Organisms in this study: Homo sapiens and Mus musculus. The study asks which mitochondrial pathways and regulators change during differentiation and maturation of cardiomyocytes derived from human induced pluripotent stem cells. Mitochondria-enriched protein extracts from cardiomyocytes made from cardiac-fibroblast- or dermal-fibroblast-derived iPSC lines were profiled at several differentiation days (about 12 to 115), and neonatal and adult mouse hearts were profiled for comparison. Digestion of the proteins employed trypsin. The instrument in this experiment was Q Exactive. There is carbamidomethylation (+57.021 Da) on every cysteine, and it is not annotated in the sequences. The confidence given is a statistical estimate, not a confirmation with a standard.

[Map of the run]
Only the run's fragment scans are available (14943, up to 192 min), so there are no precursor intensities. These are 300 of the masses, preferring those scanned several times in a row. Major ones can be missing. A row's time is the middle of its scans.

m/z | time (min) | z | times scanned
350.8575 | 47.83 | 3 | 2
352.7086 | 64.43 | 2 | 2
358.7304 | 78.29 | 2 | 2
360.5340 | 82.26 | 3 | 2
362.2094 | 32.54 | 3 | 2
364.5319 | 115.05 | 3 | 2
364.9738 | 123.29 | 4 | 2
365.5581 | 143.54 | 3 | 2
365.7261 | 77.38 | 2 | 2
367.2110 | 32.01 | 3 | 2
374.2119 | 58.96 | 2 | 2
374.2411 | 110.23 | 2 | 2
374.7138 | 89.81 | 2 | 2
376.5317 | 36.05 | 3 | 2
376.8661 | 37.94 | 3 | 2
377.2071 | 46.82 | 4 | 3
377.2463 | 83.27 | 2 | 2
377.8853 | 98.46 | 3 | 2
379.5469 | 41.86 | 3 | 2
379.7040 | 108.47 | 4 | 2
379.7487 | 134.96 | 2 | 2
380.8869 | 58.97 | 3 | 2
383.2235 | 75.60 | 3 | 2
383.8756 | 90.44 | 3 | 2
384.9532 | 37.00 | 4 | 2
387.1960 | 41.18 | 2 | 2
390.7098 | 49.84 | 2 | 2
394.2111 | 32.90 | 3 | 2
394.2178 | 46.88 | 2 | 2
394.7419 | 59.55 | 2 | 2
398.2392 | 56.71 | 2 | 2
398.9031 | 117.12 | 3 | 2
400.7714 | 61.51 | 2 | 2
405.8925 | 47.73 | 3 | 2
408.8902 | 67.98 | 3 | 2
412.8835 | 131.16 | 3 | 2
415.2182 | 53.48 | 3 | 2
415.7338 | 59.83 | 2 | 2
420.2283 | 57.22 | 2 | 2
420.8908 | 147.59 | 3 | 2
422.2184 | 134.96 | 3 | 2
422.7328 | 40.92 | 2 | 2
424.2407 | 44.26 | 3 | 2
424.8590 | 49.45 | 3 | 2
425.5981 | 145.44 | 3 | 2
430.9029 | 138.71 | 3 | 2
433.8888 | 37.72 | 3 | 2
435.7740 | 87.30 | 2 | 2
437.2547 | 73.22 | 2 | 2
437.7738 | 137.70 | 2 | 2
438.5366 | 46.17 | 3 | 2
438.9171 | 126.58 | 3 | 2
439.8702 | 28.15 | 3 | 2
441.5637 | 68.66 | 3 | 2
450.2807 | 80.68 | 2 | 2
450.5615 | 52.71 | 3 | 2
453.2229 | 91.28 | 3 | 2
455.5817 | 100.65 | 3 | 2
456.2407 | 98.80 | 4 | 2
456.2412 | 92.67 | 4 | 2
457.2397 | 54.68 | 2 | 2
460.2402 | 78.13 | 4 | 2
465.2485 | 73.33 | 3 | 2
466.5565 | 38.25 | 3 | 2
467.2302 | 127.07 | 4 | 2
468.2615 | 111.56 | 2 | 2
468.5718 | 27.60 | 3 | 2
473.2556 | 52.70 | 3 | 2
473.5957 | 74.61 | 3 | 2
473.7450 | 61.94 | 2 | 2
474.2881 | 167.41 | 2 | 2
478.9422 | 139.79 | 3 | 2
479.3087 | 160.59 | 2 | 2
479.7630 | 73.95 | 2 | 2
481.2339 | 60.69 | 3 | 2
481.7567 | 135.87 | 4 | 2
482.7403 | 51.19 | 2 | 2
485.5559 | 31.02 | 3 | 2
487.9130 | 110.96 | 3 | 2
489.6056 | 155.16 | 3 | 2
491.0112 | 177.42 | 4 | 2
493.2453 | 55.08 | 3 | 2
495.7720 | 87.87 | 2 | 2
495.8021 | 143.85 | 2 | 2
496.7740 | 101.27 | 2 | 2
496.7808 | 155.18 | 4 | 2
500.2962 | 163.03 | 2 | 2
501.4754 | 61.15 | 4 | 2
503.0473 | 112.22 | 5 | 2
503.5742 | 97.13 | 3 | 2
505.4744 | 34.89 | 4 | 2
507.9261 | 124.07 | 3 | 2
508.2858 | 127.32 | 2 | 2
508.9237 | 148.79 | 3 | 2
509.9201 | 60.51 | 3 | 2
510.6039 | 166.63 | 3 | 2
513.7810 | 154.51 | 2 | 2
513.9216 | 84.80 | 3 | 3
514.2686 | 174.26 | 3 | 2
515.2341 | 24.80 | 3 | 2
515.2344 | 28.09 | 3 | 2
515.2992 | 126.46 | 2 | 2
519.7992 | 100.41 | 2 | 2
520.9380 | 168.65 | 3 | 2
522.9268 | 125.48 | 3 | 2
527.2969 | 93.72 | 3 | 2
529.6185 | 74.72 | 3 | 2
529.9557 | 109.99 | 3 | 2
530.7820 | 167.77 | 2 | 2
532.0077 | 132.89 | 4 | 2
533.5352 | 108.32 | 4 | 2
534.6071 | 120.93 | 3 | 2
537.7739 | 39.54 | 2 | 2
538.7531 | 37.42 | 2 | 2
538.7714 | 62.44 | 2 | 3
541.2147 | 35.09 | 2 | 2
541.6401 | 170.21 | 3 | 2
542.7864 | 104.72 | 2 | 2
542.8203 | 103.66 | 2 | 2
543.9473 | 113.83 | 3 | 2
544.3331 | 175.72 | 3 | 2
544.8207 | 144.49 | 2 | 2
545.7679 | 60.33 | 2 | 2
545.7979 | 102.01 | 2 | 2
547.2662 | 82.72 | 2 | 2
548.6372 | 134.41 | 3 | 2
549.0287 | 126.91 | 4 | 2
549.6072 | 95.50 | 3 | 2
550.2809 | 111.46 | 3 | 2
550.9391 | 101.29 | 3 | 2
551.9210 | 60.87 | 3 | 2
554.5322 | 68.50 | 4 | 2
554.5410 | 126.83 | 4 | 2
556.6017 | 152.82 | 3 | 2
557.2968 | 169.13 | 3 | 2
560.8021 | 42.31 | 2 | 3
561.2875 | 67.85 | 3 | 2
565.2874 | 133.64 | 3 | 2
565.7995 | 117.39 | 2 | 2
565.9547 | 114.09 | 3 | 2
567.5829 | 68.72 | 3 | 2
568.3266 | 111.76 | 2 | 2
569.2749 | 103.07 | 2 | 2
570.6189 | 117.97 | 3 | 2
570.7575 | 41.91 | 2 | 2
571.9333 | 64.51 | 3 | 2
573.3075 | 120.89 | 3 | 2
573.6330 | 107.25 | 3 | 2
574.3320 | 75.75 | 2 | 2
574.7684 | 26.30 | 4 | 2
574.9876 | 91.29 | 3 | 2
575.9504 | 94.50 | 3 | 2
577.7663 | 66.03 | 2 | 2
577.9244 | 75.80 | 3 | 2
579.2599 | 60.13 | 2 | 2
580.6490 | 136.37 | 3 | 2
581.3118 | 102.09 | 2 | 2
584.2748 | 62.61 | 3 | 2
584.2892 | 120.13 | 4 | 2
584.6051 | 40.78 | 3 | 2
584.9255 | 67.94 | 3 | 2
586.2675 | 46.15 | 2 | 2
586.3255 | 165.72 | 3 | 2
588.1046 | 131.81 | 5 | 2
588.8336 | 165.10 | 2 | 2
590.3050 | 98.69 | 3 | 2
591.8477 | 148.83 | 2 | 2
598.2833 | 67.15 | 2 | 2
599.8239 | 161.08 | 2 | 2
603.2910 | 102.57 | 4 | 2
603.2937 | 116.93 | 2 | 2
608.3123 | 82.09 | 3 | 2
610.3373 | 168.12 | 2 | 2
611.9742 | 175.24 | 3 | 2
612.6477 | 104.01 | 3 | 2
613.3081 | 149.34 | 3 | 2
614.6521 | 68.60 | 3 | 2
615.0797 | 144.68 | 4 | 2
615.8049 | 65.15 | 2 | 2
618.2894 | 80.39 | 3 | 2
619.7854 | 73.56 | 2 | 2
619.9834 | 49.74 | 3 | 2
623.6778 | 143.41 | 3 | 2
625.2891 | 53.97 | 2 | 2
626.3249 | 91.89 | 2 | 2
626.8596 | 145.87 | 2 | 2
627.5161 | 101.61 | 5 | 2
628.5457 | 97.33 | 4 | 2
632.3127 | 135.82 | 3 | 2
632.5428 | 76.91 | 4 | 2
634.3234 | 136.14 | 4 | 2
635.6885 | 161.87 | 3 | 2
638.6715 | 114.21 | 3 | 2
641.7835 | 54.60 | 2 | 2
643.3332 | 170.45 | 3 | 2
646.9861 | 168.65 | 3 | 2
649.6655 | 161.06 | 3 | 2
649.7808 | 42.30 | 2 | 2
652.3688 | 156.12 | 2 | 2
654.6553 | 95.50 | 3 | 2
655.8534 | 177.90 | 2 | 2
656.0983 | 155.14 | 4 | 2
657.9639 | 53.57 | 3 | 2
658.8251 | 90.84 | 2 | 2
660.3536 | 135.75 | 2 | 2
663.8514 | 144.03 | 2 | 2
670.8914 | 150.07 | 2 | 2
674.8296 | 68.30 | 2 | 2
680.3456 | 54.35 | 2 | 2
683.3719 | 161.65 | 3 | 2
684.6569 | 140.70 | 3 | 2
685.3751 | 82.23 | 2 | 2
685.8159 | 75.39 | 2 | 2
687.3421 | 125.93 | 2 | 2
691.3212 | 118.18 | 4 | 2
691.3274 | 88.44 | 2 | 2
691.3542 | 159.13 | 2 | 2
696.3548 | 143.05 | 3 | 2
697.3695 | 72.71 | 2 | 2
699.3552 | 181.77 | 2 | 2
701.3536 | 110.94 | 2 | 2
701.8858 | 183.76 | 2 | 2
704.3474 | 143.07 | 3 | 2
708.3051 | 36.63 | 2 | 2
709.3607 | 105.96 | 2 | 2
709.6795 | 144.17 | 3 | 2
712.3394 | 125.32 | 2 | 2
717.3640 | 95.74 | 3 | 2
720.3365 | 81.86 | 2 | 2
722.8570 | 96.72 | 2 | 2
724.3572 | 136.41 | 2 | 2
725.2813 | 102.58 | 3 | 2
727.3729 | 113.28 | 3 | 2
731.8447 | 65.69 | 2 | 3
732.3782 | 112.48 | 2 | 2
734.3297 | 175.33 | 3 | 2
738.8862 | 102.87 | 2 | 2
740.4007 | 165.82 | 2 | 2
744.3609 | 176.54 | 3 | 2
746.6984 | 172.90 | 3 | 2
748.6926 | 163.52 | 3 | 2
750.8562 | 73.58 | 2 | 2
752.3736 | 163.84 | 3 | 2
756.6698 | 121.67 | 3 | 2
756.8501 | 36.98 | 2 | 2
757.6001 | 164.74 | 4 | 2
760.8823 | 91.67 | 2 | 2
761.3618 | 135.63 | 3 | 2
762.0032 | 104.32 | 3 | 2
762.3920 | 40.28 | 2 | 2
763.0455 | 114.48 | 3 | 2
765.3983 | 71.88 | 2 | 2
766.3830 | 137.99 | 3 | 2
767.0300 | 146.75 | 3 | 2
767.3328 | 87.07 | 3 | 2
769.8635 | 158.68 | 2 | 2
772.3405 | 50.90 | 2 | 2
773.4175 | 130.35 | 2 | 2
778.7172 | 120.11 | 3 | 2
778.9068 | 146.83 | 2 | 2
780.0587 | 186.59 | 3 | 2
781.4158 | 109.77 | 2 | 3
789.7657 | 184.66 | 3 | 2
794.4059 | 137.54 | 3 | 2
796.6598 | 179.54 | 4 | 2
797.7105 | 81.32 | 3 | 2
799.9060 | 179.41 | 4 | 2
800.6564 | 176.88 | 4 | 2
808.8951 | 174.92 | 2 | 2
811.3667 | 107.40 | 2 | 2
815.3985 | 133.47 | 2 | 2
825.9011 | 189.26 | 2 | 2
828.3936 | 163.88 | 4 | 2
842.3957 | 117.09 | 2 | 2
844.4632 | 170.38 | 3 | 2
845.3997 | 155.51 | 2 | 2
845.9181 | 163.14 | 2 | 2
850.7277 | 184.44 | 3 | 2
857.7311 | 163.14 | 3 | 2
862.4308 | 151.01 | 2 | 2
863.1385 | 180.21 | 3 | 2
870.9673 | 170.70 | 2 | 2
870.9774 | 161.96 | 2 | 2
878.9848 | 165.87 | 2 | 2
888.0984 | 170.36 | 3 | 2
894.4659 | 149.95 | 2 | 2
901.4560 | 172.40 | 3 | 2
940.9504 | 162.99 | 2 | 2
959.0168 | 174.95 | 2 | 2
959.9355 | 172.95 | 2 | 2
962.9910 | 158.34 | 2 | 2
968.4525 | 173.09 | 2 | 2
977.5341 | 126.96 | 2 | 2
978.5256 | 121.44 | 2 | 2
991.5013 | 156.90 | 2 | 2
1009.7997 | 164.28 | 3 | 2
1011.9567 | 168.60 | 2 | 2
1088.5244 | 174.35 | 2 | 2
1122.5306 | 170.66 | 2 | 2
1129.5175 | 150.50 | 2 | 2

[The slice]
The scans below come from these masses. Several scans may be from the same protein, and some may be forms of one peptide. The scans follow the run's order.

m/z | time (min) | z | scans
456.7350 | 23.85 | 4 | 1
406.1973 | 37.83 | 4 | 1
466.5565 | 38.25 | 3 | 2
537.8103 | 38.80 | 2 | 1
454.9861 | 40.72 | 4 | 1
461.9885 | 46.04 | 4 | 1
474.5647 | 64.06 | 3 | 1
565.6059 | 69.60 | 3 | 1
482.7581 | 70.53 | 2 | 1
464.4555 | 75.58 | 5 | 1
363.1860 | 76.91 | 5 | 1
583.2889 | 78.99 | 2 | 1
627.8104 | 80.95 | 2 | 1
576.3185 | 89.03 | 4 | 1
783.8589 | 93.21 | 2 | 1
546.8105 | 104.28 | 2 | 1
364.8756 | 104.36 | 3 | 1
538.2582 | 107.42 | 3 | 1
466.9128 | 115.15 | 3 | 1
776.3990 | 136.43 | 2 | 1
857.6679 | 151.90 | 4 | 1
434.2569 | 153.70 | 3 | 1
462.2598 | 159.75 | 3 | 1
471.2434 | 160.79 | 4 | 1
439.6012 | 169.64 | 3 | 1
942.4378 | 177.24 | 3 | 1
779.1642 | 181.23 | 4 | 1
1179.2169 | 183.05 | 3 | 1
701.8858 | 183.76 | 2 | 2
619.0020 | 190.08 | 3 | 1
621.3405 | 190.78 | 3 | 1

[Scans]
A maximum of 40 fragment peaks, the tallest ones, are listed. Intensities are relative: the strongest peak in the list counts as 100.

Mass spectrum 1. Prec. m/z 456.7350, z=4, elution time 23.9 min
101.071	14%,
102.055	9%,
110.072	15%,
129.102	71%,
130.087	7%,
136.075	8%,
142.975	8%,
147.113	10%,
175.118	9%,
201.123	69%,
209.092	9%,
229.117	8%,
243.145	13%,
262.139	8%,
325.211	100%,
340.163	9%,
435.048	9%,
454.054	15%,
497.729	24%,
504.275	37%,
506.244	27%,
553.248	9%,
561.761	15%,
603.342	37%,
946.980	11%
Putative IDs:
* DLKQHEDQQVVNKDK (prob. 99%)
From: Erbin (Erbin, Q80TH2)
Annotation: 101.071 is Q immonium, 102.055 is E immonium, 110.072 is H immonium, 129.102 is y1-H2O, 130.087 is y1-NH3, 147.113 is y1, 201.123 is a2, 229.117 is b2, 243.145 is internal NK, 262.139 is y2, 497.729 is b8++, 504.275 is y4, 553.248 is b9-NH3++, 561.761 is b9++, 603.342 is y5

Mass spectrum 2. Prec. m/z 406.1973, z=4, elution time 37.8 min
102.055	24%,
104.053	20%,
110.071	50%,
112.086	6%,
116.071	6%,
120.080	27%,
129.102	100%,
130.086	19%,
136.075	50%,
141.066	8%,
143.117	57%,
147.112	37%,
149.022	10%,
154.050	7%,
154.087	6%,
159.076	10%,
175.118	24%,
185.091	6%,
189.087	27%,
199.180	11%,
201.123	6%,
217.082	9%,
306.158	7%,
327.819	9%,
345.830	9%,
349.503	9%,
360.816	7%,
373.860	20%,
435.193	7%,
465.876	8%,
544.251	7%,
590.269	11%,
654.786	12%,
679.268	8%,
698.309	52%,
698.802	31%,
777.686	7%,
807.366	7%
Putative IDs:
* IISEDEKKDEEMR (prob. 99%)
From: Serine/threonine-protein kinase 10 (Stk10, O55098)
Annotation: 102.055 is E immonium, 104.053 is M immonium, 112.086 is R-NH3 immonium, 175.118 is y1, 199.180 is a2, 306.158 is y2, 465.876 is y11+++, 590.269 is y9++, 654.786 is y10++, 679.268 is y5, 698.309 is y11++, 807.366 is y6

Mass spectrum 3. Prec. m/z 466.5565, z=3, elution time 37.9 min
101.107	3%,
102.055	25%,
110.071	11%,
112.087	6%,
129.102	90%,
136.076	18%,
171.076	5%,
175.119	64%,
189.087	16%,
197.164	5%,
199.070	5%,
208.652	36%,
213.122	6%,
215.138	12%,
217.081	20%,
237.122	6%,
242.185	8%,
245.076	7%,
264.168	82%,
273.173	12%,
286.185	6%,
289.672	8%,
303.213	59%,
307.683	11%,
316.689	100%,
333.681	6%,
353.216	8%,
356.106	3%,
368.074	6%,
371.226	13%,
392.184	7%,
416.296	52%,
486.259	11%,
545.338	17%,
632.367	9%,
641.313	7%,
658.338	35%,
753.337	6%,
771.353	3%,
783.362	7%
Putative IDs:
* TQTCTSSSLSPTK (prob. 35%)
* EDSSSAEFLEKR (prob. 10%)
Different peptides fit this precursor.
From: E3 ubiquitin-protein ligase TRIM8 (TRIM8, Q9BZR9, Homo sapiens), if the peptide is right
Annotation (top candidate): 101.107 is K immonium, 129.102 is y1-H2O, 264.168 is y5-H2O++, 273.173 is y5++, 307.683 is y6-H2O++, 316.689 is y6++, 545.338 is y5, 632.367 is y6

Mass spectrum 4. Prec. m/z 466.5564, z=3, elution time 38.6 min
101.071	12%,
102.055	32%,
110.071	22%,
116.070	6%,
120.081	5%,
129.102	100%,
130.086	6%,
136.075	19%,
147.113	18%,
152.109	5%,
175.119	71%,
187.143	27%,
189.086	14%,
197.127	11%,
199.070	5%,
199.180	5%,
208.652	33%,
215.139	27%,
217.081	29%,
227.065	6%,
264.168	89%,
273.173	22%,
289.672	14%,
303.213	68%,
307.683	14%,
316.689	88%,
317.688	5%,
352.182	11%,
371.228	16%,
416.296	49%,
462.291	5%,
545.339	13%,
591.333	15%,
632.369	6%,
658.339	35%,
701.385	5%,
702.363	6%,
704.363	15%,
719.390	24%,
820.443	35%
Putative IDs:
* TQTCTSSSLSPTK (prob. 90%)
From: E3 ubiquitin-protein ligase TRIM8 (TRIM8, Q9BZR9, Homo sapiens)
Annotation: 101.071 is Q immonium, 116.070 is y2-NH3++, 130.086 is y1-NH3, 147.113 is y1, 264.168 is y5-H2O++, 273.173 is y5++, 307.683 is y6-H2O++, 316.689 is y6++, 545.339 is y5, 632.369 is y6, 701.385 is y7-H2O, 702.363 is y7-NH3, 719.390 is y7

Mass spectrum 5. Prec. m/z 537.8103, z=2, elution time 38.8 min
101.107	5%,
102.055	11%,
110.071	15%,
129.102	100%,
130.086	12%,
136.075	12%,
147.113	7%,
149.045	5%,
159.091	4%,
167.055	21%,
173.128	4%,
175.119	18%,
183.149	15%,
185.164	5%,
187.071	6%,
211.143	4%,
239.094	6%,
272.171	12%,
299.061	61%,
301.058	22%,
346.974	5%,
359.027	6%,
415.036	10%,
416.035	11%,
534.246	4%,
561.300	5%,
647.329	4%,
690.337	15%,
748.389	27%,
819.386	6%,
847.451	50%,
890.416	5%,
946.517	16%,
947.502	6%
Putative IDs:
* KVVTLTEER (prob. 99%)
From: Cytochrome c oxidase subunit 4 isoform 2, mitochondrial (Cox4i2, Q91W29)
Annotation: 101.107 is a1, 102.055 is E immonium, 175.119 is y1, 211.143 is b2-NH3, 534.246 is y4, 647.329 is y5, 748.389 is y6, 847.451 is y7, 946.517 is y8

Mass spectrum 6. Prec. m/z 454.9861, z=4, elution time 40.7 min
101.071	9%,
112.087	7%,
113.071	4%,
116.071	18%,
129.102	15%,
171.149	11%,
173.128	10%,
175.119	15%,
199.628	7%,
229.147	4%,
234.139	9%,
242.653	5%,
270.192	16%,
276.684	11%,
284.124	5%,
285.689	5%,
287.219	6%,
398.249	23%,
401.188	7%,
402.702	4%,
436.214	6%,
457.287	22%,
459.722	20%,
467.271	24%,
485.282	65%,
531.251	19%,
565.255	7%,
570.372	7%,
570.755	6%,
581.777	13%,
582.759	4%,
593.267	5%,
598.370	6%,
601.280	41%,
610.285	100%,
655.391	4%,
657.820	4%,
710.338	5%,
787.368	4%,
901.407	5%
Putative IDs:
* RLQSIGTE(me)NTEENRR (prob. 90%)
From: Fructose-bisphosphate aldolase A (Aldoa, P05064)
Annotation: 101.071 is Q immonium, 112.087 is R-NH3 immonium, 175.119 is y1, 199.628 is b3++, 234.139 is b4-H2O++, 270.192 is b2, 398.249 is b3, 402.702 is y6++, 457.287 is a4, 459.722 is y7++, 467.271 is b4-H2O, 485.282 is b4, 531.251 is y8++, 570.372 is a5, 581.777 is y9++, 598.370 is b5, 601.280 is y10-H2O++, 610.285 is y10++, 655.391 is b6, 657.820 is y11-H2O++, 710.338 is y12++, 787.368 is y6-NH3, 901.407 is y7-NH3

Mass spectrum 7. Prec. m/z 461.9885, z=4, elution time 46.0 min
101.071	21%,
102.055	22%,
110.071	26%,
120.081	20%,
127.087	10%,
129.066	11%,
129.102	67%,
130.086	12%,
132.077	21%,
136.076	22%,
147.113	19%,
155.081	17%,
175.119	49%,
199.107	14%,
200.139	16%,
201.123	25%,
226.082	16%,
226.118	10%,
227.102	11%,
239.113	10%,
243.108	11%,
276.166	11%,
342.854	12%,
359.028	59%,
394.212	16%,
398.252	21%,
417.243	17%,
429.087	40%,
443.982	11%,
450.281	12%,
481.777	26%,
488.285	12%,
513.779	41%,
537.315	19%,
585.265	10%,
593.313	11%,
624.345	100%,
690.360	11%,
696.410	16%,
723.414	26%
Putative IDs:
* NQQITHANNTVSSFKR (prob. 90%)
From: Heat shock protein 105 kDa (Hsph1, Q61699)
Annotation: 101.071 is Q immonium, 110.071 is H immonium, 120.081 is F immonium, 175.119 is y1, 226.082 is b2-NH3, 243.108 is b2, 450.281 is y3, 537.315 is y4, 624.345 is y5, 723.414 is y6

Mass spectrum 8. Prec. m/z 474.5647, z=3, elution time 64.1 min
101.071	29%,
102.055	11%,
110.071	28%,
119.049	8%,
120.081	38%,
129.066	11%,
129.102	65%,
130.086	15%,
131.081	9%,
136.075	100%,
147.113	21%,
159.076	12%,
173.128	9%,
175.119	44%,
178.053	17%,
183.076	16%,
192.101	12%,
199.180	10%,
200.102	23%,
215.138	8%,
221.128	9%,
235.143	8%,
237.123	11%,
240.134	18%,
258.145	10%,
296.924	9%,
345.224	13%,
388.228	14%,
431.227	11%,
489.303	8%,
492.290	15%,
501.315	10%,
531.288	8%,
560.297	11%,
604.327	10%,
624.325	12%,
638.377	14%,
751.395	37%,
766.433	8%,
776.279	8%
Putative IDs:
* EKPADM(ox)QNFGLR (prob. 90%)
From: SWI/SNF complex subunit SMARCC2 (Smarcc2, Q6PDG5)
Annotation: 101.071 is Q immonium, 102.055 is a1, 120.081 is F immonium, 175.119 is y1, 240.134 is b2-H2O, 258.145 is b2, 345.224 is y3, 492.290 is y4

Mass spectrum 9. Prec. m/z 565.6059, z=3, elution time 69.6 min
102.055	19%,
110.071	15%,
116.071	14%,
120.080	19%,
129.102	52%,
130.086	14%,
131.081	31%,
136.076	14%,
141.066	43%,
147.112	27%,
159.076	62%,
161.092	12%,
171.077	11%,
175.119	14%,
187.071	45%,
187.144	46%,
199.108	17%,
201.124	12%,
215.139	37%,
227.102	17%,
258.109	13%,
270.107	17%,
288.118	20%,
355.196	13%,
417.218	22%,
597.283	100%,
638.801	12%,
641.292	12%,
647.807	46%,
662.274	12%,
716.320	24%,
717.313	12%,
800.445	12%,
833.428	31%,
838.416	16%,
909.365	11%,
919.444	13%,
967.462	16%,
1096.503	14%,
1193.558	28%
Putative IDs:
* ADTLTPEECQQFKK (prob. 99%)
From: Septin-7 (Septin7, O55131)
Annotation: 102.055 is E immonium, 120.080 is F immonium, 129.102 is y1-H2O, 130.086 is y1-NH3, 147.112 is y1, 159.076 is a2, 187.071 is b2, 187.144 is internal TL-CO, 199.108 is internal TP, 215.139 is internal TL, 227.102 is internal PE, 270.107 is b3-H2O, 288.118 is b3, 597.283 is y9++, 638.801 is y10-H2O++, 647.807 is y10++, 838.416 is y6, 967.462 is y7, 1096.503 is y8, 1193.558 is y9

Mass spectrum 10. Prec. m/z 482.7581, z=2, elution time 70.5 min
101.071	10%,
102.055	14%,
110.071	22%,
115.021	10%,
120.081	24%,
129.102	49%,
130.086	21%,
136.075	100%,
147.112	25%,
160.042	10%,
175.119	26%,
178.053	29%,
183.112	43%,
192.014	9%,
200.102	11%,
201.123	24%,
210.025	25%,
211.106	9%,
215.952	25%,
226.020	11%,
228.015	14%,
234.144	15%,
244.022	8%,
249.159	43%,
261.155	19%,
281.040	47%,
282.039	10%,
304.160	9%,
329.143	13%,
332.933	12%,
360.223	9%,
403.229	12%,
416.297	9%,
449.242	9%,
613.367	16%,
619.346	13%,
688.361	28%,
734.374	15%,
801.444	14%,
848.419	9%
Putative IDs:
* YLDNVVNK (prob. 99%)
From: TBC1 domain family member 9B (Tbc1d9b, Q5SVR0)
Annotation: 129.102 is y1-H2O, 130.086 is y1-NH3, 136.075 is Y immonium, 147.112 is y1, 249.159 is a2, 261.155 is y2, 329.143 is internal DNV, 360.223 is y3, 688.361 is y6, 801.444 is y7

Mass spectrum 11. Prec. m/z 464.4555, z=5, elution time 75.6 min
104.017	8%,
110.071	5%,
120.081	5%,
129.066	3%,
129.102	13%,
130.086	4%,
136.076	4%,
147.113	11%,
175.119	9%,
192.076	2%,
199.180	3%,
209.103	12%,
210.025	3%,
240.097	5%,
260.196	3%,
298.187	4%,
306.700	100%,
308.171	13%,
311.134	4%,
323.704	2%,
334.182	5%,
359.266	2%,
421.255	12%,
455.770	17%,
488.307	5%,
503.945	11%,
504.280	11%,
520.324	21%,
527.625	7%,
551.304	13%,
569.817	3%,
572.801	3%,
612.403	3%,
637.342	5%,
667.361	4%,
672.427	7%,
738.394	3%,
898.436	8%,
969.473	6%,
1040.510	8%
Putative IDs:
* AHVIVM(ox)AATNRPNSIDPALRR (prob. 99%)
From: Transitional endoplasmic reticulum ATPase (Vcp, Q01853)
Annotation: 110.071 is H immonium, 175.119 is y1, 209.103 is b2, 298.187 is y5-NH3++, 306.700 is y5++, 308.171 is b3, 334.182 is b6++, 421.255 is b4, 503.945 is y13+++, 504.280 is y13+++ M+1, 520.324 is b5, 527.625 is y14+++, 551.304 is y15+++, 569.817 is y10++, 667.361 is b6, 738.394 is b7

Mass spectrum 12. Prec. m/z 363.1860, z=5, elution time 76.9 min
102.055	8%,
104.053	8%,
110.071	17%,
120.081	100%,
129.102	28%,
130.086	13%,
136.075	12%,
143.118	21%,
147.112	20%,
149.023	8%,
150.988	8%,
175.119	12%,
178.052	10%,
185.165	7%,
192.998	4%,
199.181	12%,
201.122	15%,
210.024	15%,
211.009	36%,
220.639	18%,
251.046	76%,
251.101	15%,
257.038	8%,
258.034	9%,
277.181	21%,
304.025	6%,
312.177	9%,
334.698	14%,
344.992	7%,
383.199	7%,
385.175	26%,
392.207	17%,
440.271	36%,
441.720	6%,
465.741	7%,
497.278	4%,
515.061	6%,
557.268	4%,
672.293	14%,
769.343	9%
Putative IDs:
* IPDGERVDFDDIHRK (prob. 99%)
From: Troponin T, cardiac muscle (TNNT2, P45379, Homo sapiens)
Annotation: 102.055 is E immonium, 110.071 is H immonium, 120.081 is F immonium, 129.102 is y1-H2O, 130.086 is y1-NH3, 147.112 is y1, 220.639 is y3++, 277.181 is y4++, 334.698 is y5++, 392.207 is y6++, 440.271 is y3, 441.720 is b8++, 465.741 is y7++

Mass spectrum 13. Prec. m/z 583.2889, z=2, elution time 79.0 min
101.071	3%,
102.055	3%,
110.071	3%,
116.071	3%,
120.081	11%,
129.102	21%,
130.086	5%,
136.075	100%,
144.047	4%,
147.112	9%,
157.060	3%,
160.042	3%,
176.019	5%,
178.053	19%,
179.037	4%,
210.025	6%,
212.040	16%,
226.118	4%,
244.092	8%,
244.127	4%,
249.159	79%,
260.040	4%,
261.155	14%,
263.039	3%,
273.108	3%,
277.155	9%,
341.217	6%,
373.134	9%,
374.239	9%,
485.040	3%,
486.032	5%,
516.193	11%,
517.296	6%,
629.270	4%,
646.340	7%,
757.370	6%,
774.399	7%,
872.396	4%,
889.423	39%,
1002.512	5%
Putative IDs:
* YIDQEE(me)LNK (prob. 85%)
From: Heat shock protein HSP 90-beta (Hsp90ab1, P11499) (or a close relative)
Annotation: 101.071 is Q immonium, 102.055 is E immonium, 129.102 is y1-H2O, 130.086 is y1-NH3, 136.075 is Y immonium, 147.112 is y1, 244.092 is internal DQ, 244.127 is y2-NH3, 249.159 is a2, 261.155 is y2, 273.108 is internal EE(me), 277.155 is b2, 373.134 is internal DQE, 374.239 is y3, 516.193 is internal DQEE(me), 517.296 is y4, 646.340 is y5, 757.370 is y6-NH3, 774.399 is y6, 872.396 is y7-NH3, 889.423 is y7, 1002.512 is y8

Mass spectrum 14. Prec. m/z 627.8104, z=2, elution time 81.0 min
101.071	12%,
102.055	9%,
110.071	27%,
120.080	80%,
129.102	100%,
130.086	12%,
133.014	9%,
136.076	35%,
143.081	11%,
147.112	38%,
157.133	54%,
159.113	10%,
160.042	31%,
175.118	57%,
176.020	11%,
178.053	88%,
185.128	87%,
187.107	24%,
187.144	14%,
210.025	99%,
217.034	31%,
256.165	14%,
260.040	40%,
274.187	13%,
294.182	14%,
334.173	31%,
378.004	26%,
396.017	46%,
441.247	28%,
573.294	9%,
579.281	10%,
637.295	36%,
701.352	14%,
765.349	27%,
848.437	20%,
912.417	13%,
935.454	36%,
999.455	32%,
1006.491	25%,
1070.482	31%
Putative IDs:
* LAASFQSM(ox)EVR (prob. 99%)
From: Ras-related GTP-binding protein A (Rraga, Q80X95) (or a close relative)
Annotation: 101.071 is Q immonium, 102.055 is E immonium, 120.080 is F immonium, 157.133 is a2, 175.118 is y1, 185.128 is b2, 256.165 is b3, 274.187 is y2, 573.294 is y5-CH4SO, 637.295 is y5, 701.352 is y6-CH4SO, 765.349 is y6, 912.417 is y7, 935.454 is y8-CH4SO, 999.455 is y8, 1006.491 is y9-CH4SO, 1070.482 is y9

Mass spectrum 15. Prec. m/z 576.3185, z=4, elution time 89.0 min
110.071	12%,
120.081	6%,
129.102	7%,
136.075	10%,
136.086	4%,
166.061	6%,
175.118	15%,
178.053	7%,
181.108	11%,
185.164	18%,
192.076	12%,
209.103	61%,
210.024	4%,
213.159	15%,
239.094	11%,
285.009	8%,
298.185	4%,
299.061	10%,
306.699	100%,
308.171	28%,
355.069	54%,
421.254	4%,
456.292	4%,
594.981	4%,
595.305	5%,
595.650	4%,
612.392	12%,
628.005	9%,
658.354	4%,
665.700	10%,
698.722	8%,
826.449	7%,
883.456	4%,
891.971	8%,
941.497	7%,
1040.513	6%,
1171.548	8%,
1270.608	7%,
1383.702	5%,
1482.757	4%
Against scan 11, this peptide measures about 16.00 Da lighter. The peaks in common include that scan's b2, b3, b4, y1 and y5++.
Putative IDs:
* AHVIVMAATNRPNSIDPALRR (prob. 90%)
From: Transitional endoplasmic reticulum ATPase (Vcp, Q01853)
Annotation: 110.071 is H immonium, 175.118 is y1, 181.108 is a2, 185.164 is internal VI-CO, 209.103 is b2, 213.159 is internal VI, 298.185 is y5-NH3++, 306.699 is y5++, 308.171 is b3, 421.254 is b4, 594.981 is y16+++, 612.392 is y5, 628.005 is y17+++, 665.700 is y18+++, 698.722 is y19+++, 826.449 is y15++, 883.456 is y16-NH3++, 891.971 is y16++, 941.497 is y17++

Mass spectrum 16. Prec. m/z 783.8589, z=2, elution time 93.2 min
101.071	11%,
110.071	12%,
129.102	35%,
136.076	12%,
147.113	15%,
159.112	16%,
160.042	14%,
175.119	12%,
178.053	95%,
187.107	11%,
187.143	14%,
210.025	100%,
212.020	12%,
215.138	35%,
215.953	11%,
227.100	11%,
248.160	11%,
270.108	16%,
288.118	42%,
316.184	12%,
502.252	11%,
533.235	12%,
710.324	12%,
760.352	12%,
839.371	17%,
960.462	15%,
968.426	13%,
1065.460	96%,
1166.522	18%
Relative to scan 9, this peptide measures about 128.09 Da lighter. Shared peaks include scan 9's b3 and y1. Shifted by that mass, divided by the ion's charge: that scan's y6 to 710.324 (y5 here), y7 to 839.371 (y6 here), y8 to 968.426 (y7 here), y9 to 1065.460 (y8 here), y9++ to 533.235 (y8++ here).
Putative IDs:
* ADTLTPEECQQFK (prob. 99%)
From: Septin-7 (Septin7, O55131)
Annotation: 101.071 is Q immonium, 129.102 is y1-H2O, 147.113 is y1, 270.108 is b3-H2O, 288.118 is b3, 316.184 is internal TLT, 502.252 is b5, 533.235 is y8++, 710.324 is y5, 839.371 is y6, 968.426 is y7, 1065.460 is y8, 1166.522 is y9

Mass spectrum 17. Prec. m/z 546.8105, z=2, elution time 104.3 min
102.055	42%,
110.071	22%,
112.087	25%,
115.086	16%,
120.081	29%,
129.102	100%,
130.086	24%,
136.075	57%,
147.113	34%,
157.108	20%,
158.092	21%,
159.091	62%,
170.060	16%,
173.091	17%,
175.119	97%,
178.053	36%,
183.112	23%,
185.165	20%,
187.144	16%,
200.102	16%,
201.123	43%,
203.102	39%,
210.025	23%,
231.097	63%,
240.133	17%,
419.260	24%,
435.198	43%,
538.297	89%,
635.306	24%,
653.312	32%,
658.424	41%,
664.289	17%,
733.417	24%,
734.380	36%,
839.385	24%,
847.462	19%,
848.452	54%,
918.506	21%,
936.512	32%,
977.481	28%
Putative IDs:
* RYDLSVLAR (prob. 99%)
From: Cation-independent mannose-6-phosphate receptor (Igf2r, Q07113)
Annotation: 112.087 is R-NH3 immonium, 136.075 is Y immonium, 157.108 is y1-H2O, 158.092 is y1-NH3, 175.119 is y1, 435.198 is b3, 538.297 is p-NH3++, 658.424 is y6, 734.380 is b6, 847.462 is b7, 918.506 is b8, 936.512 is y8

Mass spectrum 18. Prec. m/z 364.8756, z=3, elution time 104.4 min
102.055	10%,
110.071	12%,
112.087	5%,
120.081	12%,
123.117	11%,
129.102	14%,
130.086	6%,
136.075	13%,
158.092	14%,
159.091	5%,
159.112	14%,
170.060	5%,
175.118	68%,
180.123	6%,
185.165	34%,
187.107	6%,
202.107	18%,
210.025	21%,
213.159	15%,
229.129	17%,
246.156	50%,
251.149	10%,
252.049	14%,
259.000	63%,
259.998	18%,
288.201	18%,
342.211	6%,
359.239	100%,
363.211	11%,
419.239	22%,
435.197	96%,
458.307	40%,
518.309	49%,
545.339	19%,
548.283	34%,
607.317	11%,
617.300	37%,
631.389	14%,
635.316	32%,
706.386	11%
Putative IDs:
* RYDLSVLAR (prob. 99%)
From: Cation-independent mannose-6-phosphate receptor (Igf2r, Q07113)
Annotation: 112.087 is R-NH3 immonium, 136.075 is Y immonium, 158.092 is y1-NH3, 159.112 is internal SV-CO, 175.118 is y1, 180.123 is y3++, 185.165 is internal VL-CO, 187.107 is internal SV, 213.159 is internal VL, 229.129 is y2-NH3, 246.156 is y2, 342.211 is y3-NH3, 359.239 is y3, 435.197 is b3, 458.307 is y4, 545.339 is y5, 548.283 is b4, 607.317 is a5, 617.300 is b5-H2O, 635.316 is b5

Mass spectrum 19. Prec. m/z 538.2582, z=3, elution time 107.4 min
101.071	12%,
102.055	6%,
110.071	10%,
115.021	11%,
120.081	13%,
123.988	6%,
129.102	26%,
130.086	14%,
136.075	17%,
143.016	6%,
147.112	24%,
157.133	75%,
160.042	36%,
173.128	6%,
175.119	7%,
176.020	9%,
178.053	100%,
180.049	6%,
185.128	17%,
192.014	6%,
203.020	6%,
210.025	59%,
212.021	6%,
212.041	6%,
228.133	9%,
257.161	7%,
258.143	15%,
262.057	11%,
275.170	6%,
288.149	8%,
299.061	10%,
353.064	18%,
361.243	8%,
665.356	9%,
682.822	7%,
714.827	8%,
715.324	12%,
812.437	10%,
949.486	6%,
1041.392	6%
Putative IDs:
* ALSNMM(ox)HFGGYIQK (prob. 45%)
* ALSNM(ox)MHFGGYIQK (prob. 45%)
Too few site-determining ions to place the modification firmly.
From: Troponin T, cardiac muscle (TNNT2, P45379, Homo sapiens)
Annotation (top candidate): 101.071 is Q immonium, 110.071 is H immonium, 120.081 is F immonium, 129.102 is y1-H2O, 130.086 is y1-NH3, 136.075 is Y immonium, 147.112 is y1, 157.133 is a2, 185.128 is b2, 257.161 is y2-H2O, 258.143 is y2-NH3, 275.170 is y2, 665.356 is y6, 682.822 is y12-CH4SO++, 714.827 is y12++, 715.324 is y12++ M+1, 812.437 is y7, 949.486 is y8

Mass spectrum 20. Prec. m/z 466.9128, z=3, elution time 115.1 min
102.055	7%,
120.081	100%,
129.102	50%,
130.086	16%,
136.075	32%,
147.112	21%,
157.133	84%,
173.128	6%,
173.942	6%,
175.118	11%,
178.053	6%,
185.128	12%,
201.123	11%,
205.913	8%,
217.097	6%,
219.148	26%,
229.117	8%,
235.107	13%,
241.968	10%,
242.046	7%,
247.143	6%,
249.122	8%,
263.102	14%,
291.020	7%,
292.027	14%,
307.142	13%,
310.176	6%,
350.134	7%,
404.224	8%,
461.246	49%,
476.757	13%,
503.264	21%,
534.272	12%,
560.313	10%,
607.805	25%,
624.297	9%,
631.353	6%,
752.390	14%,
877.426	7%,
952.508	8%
Putative IDs:
* AIFDSLKENAYK (prob. 99%)
From: Ankyrin repeat domain-containing protein 1 (Ankrd1, Q9CR42)
Annotation: 102.055 is E immonium, 120.081 is F immonium, 129.102 is y1-H2O, 130.086 is y1-NH3, 136.075 is Y immonium, 147.112 is y1, 157.133 is a2, 173.128 is internal SL-CO, 185.128 is b2, 201.123 is internal SL, 235.107 is internal AY, 263.102 is internal FD, 310.176 is y2, 350.134 is internal FDS, 476.757 is y8++, 534.272 is y9++, 607.805 is y10++, 624.297 is y5, 752.390 is y6, 952.508 is y8

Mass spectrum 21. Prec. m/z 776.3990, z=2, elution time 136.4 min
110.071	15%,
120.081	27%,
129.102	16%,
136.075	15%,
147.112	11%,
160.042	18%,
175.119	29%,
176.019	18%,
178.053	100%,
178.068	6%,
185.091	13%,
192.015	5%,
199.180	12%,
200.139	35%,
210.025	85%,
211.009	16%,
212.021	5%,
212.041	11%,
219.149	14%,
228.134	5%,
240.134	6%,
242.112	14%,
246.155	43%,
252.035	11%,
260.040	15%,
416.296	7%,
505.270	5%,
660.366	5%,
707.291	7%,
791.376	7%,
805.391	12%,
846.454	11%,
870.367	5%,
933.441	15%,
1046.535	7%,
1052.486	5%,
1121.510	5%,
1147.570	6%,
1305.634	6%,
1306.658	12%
Putative IDs:
* VFSATLQNWQTTR (prob. 99%)
From: Exportin-T (Xpot, Q9CRT8)
Annotation: 120.081 is F immonium, 175.119 is y1, 219.149 is a2, 505.270 is y4, 805.391 is y6, 933.441 is y7, 1046.535 is y8, 1147.570 is y9, 1305.634 is y11

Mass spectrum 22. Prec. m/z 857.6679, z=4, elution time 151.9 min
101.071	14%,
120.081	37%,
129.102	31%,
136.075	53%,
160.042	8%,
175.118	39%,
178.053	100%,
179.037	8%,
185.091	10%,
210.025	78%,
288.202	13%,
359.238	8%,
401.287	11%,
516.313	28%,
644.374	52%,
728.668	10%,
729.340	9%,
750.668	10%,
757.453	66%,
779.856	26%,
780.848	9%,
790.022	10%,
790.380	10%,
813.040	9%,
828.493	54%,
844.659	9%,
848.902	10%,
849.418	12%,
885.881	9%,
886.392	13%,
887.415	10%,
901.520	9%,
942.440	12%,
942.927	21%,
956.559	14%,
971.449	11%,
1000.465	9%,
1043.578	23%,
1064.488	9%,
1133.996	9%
Putative IDs:
* KAVLASM(ox)DNENMHTPDIGGQGTTSQAIQDIIR (prob. 50%)
* KAVLASMDNENM(ox)HTPDIGGQGTTSQAIQDIIR (prob. 40%)
Too few site-determining ions to place the modification firmly.
From: Isocitrate dehydrogenase [NAD] subunit gamma 1, mitochondrial (Idh3g, P70404)
Annotation (top candidate): 101.071 is Q immonium, 175.118 is y1, 288.202 is y2, 401.287 is y3, 516.313 is y4, 644.374 is y5, 729.340 is b13++, 757.453 is y6, 779.856 is b14++, 828.493 is y7, 885.881 is b16++, 942.440 is b17++, 956.559 is y8, 971.449 is b28+++, 1043.578 is y9, 1133.996 is b22-NH3++

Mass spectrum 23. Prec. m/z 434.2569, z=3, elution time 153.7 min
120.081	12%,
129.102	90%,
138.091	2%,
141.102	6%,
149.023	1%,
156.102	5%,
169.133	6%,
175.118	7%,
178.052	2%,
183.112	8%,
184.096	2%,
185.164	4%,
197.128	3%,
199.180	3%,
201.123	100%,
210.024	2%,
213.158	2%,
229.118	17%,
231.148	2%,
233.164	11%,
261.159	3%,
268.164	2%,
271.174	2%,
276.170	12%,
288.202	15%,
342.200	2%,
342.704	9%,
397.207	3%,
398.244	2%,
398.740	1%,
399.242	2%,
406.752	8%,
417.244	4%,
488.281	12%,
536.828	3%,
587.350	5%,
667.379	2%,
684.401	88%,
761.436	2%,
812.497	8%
Putative IDs:
* DLLRVSKENVK (prob. 90%)
From: Cytosolic phospholipase A2 gamma (Pla2g4c, Q64GA5)
Annotation: 129.102 is y1-H2O, 201.123 is a2, 229.118 is b2, 342.200 is b3, 342.704 is b6++, 406.752 is b7++, 536.828 is y9++, 667.379 is b6-NH3, 684.401 is b6, 812.497 is b7

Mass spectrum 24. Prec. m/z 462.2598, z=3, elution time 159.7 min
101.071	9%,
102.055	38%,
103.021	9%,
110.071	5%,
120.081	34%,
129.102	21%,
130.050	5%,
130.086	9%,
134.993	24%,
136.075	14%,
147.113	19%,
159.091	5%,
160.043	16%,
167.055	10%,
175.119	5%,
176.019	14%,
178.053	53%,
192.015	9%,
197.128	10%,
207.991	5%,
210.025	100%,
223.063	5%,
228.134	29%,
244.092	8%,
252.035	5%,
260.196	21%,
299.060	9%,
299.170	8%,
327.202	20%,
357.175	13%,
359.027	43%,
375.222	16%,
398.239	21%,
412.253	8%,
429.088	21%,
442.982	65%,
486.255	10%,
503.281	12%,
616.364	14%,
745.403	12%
Putative IDs:
* VQVALEELQDLK (prob. 99%)
From: Cytoplasmic dynein 1 heavy chain 1 (Dync1h1, Q9JHU4)
Annotation: 101.071 is Q immonium, 102.055 is E immonium, 129.102 is y1-H2O, 130.086 is y1-NH3, 147.113 is y1, 228.134 is b2, 260.196 is y2, 299.170 is internal QVA, 327.202 is b3, 357.175 is internal LQD, 375.222 is y3, 398.239 is b4, 412.253 is internal QVAL, 486.255 is y4-NH3, 503.281 is y4, 616.364 is y5, 745.403 is y6

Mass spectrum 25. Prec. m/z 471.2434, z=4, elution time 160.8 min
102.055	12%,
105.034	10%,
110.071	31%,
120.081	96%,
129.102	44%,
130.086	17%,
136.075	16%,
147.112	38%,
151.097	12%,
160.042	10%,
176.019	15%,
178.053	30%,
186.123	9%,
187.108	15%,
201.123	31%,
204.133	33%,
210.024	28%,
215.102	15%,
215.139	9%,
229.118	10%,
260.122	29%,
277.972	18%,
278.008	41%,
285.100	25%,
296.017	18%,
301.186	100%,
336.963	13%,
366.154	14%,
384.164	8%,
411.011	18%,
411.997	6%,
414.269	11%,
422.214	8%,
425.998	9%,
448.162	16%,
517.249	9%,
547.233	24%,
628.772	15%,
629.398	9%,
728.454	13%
Putative IDs:
* HM(ox)YVFGDFKDVLIPGK (prob. 99%)
From: Endoplasmic reticulum resident protein 44 (ERP44, Q9BS26, Homo sapiens)
Annotation: 110.071 is H immonium, 120.081 is F immonium, 129.102 is y1-H2O, 130.086 is y1-NH3, 136.075 is Y immonium, 147.112 is y1, 151.097 is y3++, 186.123 is y2-H2O, 187.108 is y2-NH3, 204.133 is y2, 215.102 is internal DV, 285.100 is b2, 301.186 is y3, 384.164 is b3-CH4SO, 414.269 is y4, 448.162 is b3, 547.233 is b4, 628.772 is b10++

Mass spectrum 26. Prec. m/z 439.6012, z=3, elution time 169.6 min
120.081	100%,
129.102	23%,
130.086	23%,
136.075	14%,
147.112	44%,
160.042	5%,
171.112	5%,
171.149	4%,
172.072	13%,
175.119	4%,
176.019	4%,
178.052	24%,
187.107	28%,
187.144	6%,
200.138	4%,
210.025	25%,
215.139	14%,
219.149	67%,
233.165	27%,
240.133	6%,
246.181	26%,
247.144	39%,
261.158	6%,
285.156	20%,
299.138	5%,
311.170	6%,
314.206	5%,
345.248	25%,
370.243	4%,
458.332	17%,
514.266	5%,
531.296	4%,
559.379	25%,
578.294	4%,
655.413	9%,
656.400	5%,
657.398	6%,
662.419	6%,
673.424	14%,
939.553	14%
Putative IDs:
* VFIGNLNTLVVK (prob. 99%)
From: Heterogeneous nuclear ribonucleoproteins C1/C2 (Hnrnpc, Q9Z204) (or a close relative)
Annotation: 120.081 is F immonium, 129.102 is y1-H2O, 130.086 is y1-NH3, 147.112 is y1, 171.112 is internal IG, 172.072 is internal GN, 187.144 is internal TL-CO, 215.139 is internal TL, 219.149 is a2, 233.165 is internal FI-CO, 246.181 is y2, 247.144 is b2, 261.158 is internal FI, 285.156 is internal IGN, 314.206 is internal TLV, 345.248 is y3, 458.332 is y4, 514.266 is b5-NH3, 531.296 is b5, 559.379 is y5, 655.413 is y6-H2O, 656.400 is y6-NH3, 673.424 is y6, 939.553 is y9-H2O

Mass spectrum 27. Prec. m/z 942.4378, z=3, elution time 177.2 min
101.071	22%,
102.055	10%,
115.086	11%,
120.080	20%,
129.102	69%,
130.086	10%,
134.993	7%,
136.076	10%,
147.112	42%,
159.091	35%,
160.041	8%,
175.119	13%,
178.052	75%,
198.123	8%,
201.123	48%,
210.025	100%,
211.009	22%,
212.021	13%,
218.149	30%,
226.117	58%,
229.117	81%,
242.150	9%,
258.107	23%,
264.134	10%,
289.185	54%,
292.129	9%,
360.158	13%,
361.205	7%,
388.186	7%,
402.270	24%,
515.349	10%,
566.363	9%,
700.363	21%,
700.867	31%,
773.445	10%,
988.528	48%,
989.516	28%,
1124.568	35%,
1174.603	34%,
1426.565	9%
Putative IDs:
* VEMFFKDDANNDPQWSEEQLIAAK (prob. 90%)
From: Bifunctional phosphoribosylaminoimidazole carboxylase/phosphoribosylaminoimidazole succinocarboxamide synthetase (Paics, Q9DCL9)
Annotation: 101.071 is Q immonium, 102.055 is E immonium, 120.080 is F immonium, 129.102 is y1-H2O, 130.086 is y1-NH3, 147.112 is y1, 159.091 is W immonium, 198.123 is internal PQ-CO, 201.123 is a2, 218.149 is y2, 226.117 is internal PQ, 229.117 is b2, 242.150 is internal QL, 258.107 is internal EQ, 289.185 is y3, 360.158 is b3, 402.270 is y4, 515.349 is y5, 700.363 is y12++, 700.867 is y12++ M+1, 988.528 is y9, 1174.603 is y10

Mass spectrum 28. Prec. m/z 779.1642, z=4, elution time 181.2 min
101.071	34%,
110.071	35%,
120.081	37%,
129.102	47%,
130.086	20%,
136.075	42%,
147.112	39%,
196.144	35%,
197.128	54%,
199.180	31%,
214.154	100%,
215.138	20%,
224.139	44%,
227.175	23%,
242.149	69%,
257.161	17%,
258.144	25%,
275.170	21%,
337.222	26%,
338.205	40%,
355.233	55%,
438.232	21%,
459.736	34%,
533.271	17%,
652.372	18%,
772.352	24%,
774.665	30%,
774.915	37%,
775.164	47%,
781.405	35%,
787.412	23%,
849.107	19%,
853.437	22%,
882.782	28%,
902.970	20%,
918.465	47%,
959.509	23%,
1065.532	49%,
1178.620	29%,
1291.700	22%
Putative IDs:
* QLLLTADDRVNPCIGGVILFHETLYQK (prob. 99%)
From: Fructose-bisphosphate aldolase A (Aldoa, P05064)
Annotation: 101.071 is a1, 110.071 is H immonium, 120.081 is F immonium, 129.102 is y1-H2O, 130.086 is y1-NH3, 136.075 is Y immonium, 147.112 is y1, 197.128 is internal LT-H2O, 199.180 is internal LL-CO, 214.154 is a2, 215.138 is internal LT, 224.139 is b2-H2O, 227.175 is internal LL, 242.149 is b2, 257.161 is y2-H2O, 258.144 is y2-NH3, 275.170 is y2, 337.222 is b3-H2O, 338.205 is b3-NH3, 355.233 is b3, 438.232 is y3, 459.736 is y7++, 533.271 is y8++, 652.372 is y5, 774.665 is p-H2O++++, 774.915 is p-NH3++++, 775.164 is p-NH3++++ M+1, 781.405 is y6, 849.107 is y22+++, 853.437 is b8-NH3, 882.782 is y23+++, 902.970 is b17-H2O++, 918.465 is y7, 959.509 is b18-H2O++, 1065.532 is y8, 1178.620 is y9, 1291.700 is y10

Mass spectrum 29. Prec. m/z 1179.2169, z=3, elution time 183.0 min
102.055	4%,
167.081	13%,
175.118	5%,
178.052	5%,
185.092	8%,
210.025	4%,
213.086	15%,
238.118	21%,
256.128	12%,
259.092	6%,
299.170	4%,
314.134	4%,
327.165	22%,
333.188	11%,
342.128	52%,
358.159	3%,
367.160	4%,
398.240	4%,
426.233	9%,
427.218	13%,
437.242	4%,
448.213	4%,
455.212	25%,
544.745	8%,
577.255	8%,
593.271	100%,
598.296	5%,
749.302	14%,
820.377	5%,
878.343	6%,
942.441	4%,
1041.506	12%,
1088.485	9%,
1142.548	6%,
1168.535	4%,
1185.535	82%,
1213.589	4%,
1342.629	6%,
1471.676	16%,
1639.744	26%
Putative IDs:
* LGLGIDEDEVTAEEPSAAVPDEIPPLEGDEDASR (prob. 90%)
From: Heat shock protein HSP 90-beta (Hsp90ab1, P11499)
Annotation: 102.055 is E immonium, 167.081 is internal PS-H2O, 175.118 is y1, 185.092 is internal PS, 213.086 is internal PD, 238.118 is internal PSA-H2O, 256.128 is internal PSA, 259.092 is internal EE, 314.134 is internal EPS, 327.165 is internal PSAA, 333.188 is y3, 342.128 is internal PDE, 358.159 is internal IDE, 426.233 is internal PSAAV, 448.213 is y4, 455.212 is internal PDEI, 544.745 is y10++, 577.255 is y5, 593.271 is y11++, 749.302 is y7, 820.377 is y15++, 878.343 is y8, 942.441 is b9, 1041.506 is b10, 1088.485 is y10, 1142.548 is b11, 1185.535 is y11, 1213.589 is b12, 1342.629 is b13, 1471.676 is b14, 1639.744 is y15

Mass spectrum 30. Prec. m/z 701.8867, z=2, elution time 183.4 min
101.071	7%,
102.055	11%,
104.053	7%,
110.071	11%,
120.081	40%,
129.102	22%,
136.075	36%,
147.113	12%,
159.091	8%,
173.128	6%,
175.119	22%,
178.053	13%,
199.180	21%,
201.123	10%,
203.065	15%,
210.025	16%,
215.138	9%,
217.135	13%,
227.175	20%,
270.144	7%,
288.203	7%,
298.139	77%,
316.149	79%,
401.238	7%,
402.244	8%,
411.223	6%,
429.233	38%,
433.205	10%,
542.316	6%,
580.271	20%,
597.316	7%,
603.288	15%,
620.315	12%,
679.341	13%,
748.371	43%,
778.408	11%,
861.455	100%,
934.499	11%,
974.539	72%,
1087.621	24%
Putative IDs:
* TVDLLLKEQSEK (prob. 60%)
* TVLDLLKEQSEK (prob. 15%)
* TDVLISVLDSNVK (prob. 5%)
Annotation (top candidate): 101.071 is Q immonium, 102.055 is E immonium, 129.102 is y1-H2O, 147.113 is y1, 173.128 is a2, 199.180 is internal LL-CO, 201.123 is b2, 227.175 is internal LL, 298.139 is b3-H2O, 316.149 is b3, 401.238 is a4, 411.223 is b4-H2O, 429.233 is b4, 542.316 is b5, 620.315 is b11-NH3++, 748.371 is y6, 861.455 is y7, 974.539 is y8, 1087.621 is y9

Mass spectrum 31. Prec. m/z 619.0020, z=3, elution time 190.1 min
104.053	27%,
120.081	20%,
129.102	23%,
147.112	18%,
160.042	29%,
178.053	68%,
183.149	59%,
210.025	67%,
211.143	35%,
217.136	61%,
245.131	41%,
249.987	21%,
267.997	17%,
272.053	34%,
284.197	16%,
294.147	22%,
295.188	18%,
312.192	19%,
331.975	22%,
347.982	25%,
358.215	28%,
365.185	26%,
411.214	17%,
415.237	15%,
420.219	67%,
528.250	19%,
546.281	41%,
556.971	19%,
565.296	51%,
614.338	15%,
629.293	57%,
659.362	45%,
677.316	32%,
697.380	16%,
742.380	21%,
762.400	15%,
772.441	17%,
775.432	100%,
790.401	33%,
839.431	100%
Putative IDs:
* MLLMMGLLLPLTYAM(ox)K (prob. 99%)
From: Cytochrome c1, heme protein, mitochondrial (Cyc1, Q9D0M3)
Annotation: 104.053 is M immonium, 129.102 is y1-H2O, 147.112 is y1, 183.149 is internal LP-CO, 211.143 is internal LP, 217.136 is a2, 245.131 is b2, 284.197 is internal GLL, 294.147 is y2, 312.192 is internal PLT, 358.215 is b3, 365.185 is y3, 411.214 is y7-H2O++, 415.237 is internal MGLL, 420.219 is y7++, 528.250 is y4, 565.296 is y5-CH4SO, 629.293 is y5, 677.316 is b6, 742.380 is y6, 762.400 is a7, 775.432 is y7-CH4SO, 790.401 is b7, 839.431 is y7

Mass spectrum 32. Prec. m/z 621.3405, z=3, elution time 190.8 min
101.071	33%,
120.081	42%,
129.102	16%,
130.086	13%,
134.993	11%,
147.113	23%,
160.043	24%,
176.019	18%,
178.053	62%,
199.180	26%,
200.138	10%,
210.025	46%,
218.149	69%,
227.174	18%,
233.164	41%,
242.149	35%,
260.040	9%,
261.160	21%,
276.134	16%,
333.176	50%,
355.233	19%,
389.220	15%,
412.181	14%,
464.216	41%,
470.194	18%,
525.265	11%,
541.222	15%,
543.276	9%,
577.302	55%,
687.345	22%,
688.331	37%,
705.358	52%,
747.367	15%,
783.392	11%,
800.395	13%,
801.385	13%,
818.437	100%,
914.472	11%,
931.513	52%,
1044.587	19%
Putative IDs:
* TEM(ox)GKVLRITFTFFR (prob. 45%)
From: Cubilin (CUBN, O60494, Homo sapiens), if the peptide is right
Annotation: 120.081 is F immonium, 800.395 is y6-H2O, 801.385 is y6-NH3, 914.472 is b8-NH3, 931.513 is b8, 1044.587 is b9

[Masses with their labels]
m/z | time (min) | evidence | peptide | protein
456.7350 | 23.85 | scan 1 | DLKQHEDQQVVNKDK | Erbin
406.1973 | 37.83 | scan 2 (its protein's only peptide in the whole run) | IISEDEKKDEEMR | Stk10 (rests on one peptide)
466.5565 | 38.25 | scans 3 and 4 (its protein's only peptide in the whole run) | TQTCTSSSLSPTK | TRIM8 (rests on one peptide)
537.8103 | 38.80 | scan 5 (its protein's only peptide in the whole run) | KVVTLTEER | Cox4i2 (rests on one peptide)
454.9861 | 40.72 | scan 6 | RLQSIGTE(me)NTEENRR | Aldoa
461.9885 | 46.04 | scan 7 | NQQITHANNTVSSFKR | Hsph1
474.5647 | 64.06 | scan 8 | EKPADM(ox)QNFGLR | Smarcc2
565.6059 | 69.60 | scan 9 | ADTLTPEECQQFKK | Septin7
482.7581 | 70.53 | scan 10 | YLDNVVNK | Tbc1d9b
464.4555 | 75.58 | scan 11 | AHVIVM(ox)AATNRPNSIDPALRR | Vcp
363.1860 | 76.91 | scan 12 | IPDGERVDFDDIHRK | TNNT2
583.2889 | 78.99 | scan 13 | YIDQEE(me)LNK | Hsp90ab1 (or a close relative)
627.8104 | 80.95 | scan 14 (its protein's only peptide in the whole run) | LAASFQSM(ox)EVR | Rraga (or a close relative) (rests on one peptide)
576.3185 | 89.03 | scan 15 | AHVIVMAATNRPNSIDPALRR | Vcp
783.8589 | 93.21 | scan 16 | ADTLTPEECQQFK | Septin7
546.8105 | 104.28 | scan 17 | RYDLSVLAR | Igf2r
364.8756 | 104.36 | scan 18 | RYDLSVLAR | Igf2r
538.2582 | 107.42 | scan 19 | ALSNMM(ox)HFGGYIQK (site uncertain) | TNNT2
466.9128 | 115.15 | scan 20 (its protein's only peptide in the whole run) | AIFDSLKENAYK | Ankrd1 (rests on one peptide)
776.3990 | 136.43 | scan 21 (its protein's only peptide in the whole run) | VFSATLQNWQTTR | Xpot (rests on one peptide)
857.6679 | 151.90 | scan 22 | KAVLASM(ox)DNENMHTPDIGGQGTTSQAIQDIIR (site uncertain) | Idh3g
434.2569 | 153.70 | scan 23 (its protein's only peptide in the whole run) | DLLRVSKENVK | Pla2g4c (rests on one peptide)
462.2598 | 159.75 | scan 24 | VQVALEELQDLK | Dync1h1
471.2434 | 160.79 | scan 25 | HM(ox)YVFGDFKDVLIPGK | ERP44
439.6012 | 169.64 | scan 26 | VFIGNLNTLVVK | Hnrnpc (or a close relative)
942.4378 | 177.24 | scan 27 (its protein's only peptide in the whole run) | VEMFFKDDANNDPQWSEEQLIAAK | Paics (rests on one peptide)
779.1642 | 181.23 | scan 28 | QLLLTADDRVNPCIGGVILFHETLYQK | Aldoa
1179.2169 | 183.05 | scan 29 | LGLGIDEDEVTAEEPSAAVPDEIPPLEGDEDASR | Hsp90ab1
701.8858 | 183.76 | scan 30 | TVDLLLKEQSEK (uncertain) | -
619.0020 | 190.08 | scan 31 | MLLMMGLLLPLTYAM(ox)K | Cyc1
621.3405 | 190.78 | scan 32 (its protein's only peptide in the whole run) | TEM(ox)GKVLRITFTFFR (only a guess) | CUBN, if the peptide is right (rests on one peptide)

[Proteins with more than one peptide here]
- Scans 6 and 28: 2 peptides of Fructose-bisphosphate aldolase A (Aldoa, P05064). These scans cover residues 43-57 and 61-87 of its 364 residues.
- Scans 9 and 16: 2 peptides of Septin-7 (Septin7, O55131). These scans cover residues 195-208 of its 436 residues.
- Scans 12 and 19: 2 peptides of Troponin T, cardiac muscle (TNNT2, P45379, Homo sapiens). These scans cover residues 89-103 and 187-200 of its 298 residues.
- Scans 13 and 29: 2 peptides of Heat shock protein HSP 90-beta (Hsp90ab1, P11499). These scans cover residues 276-284 and 686-719 of its 724 residues. 1 of the peptides could also come from a close relative.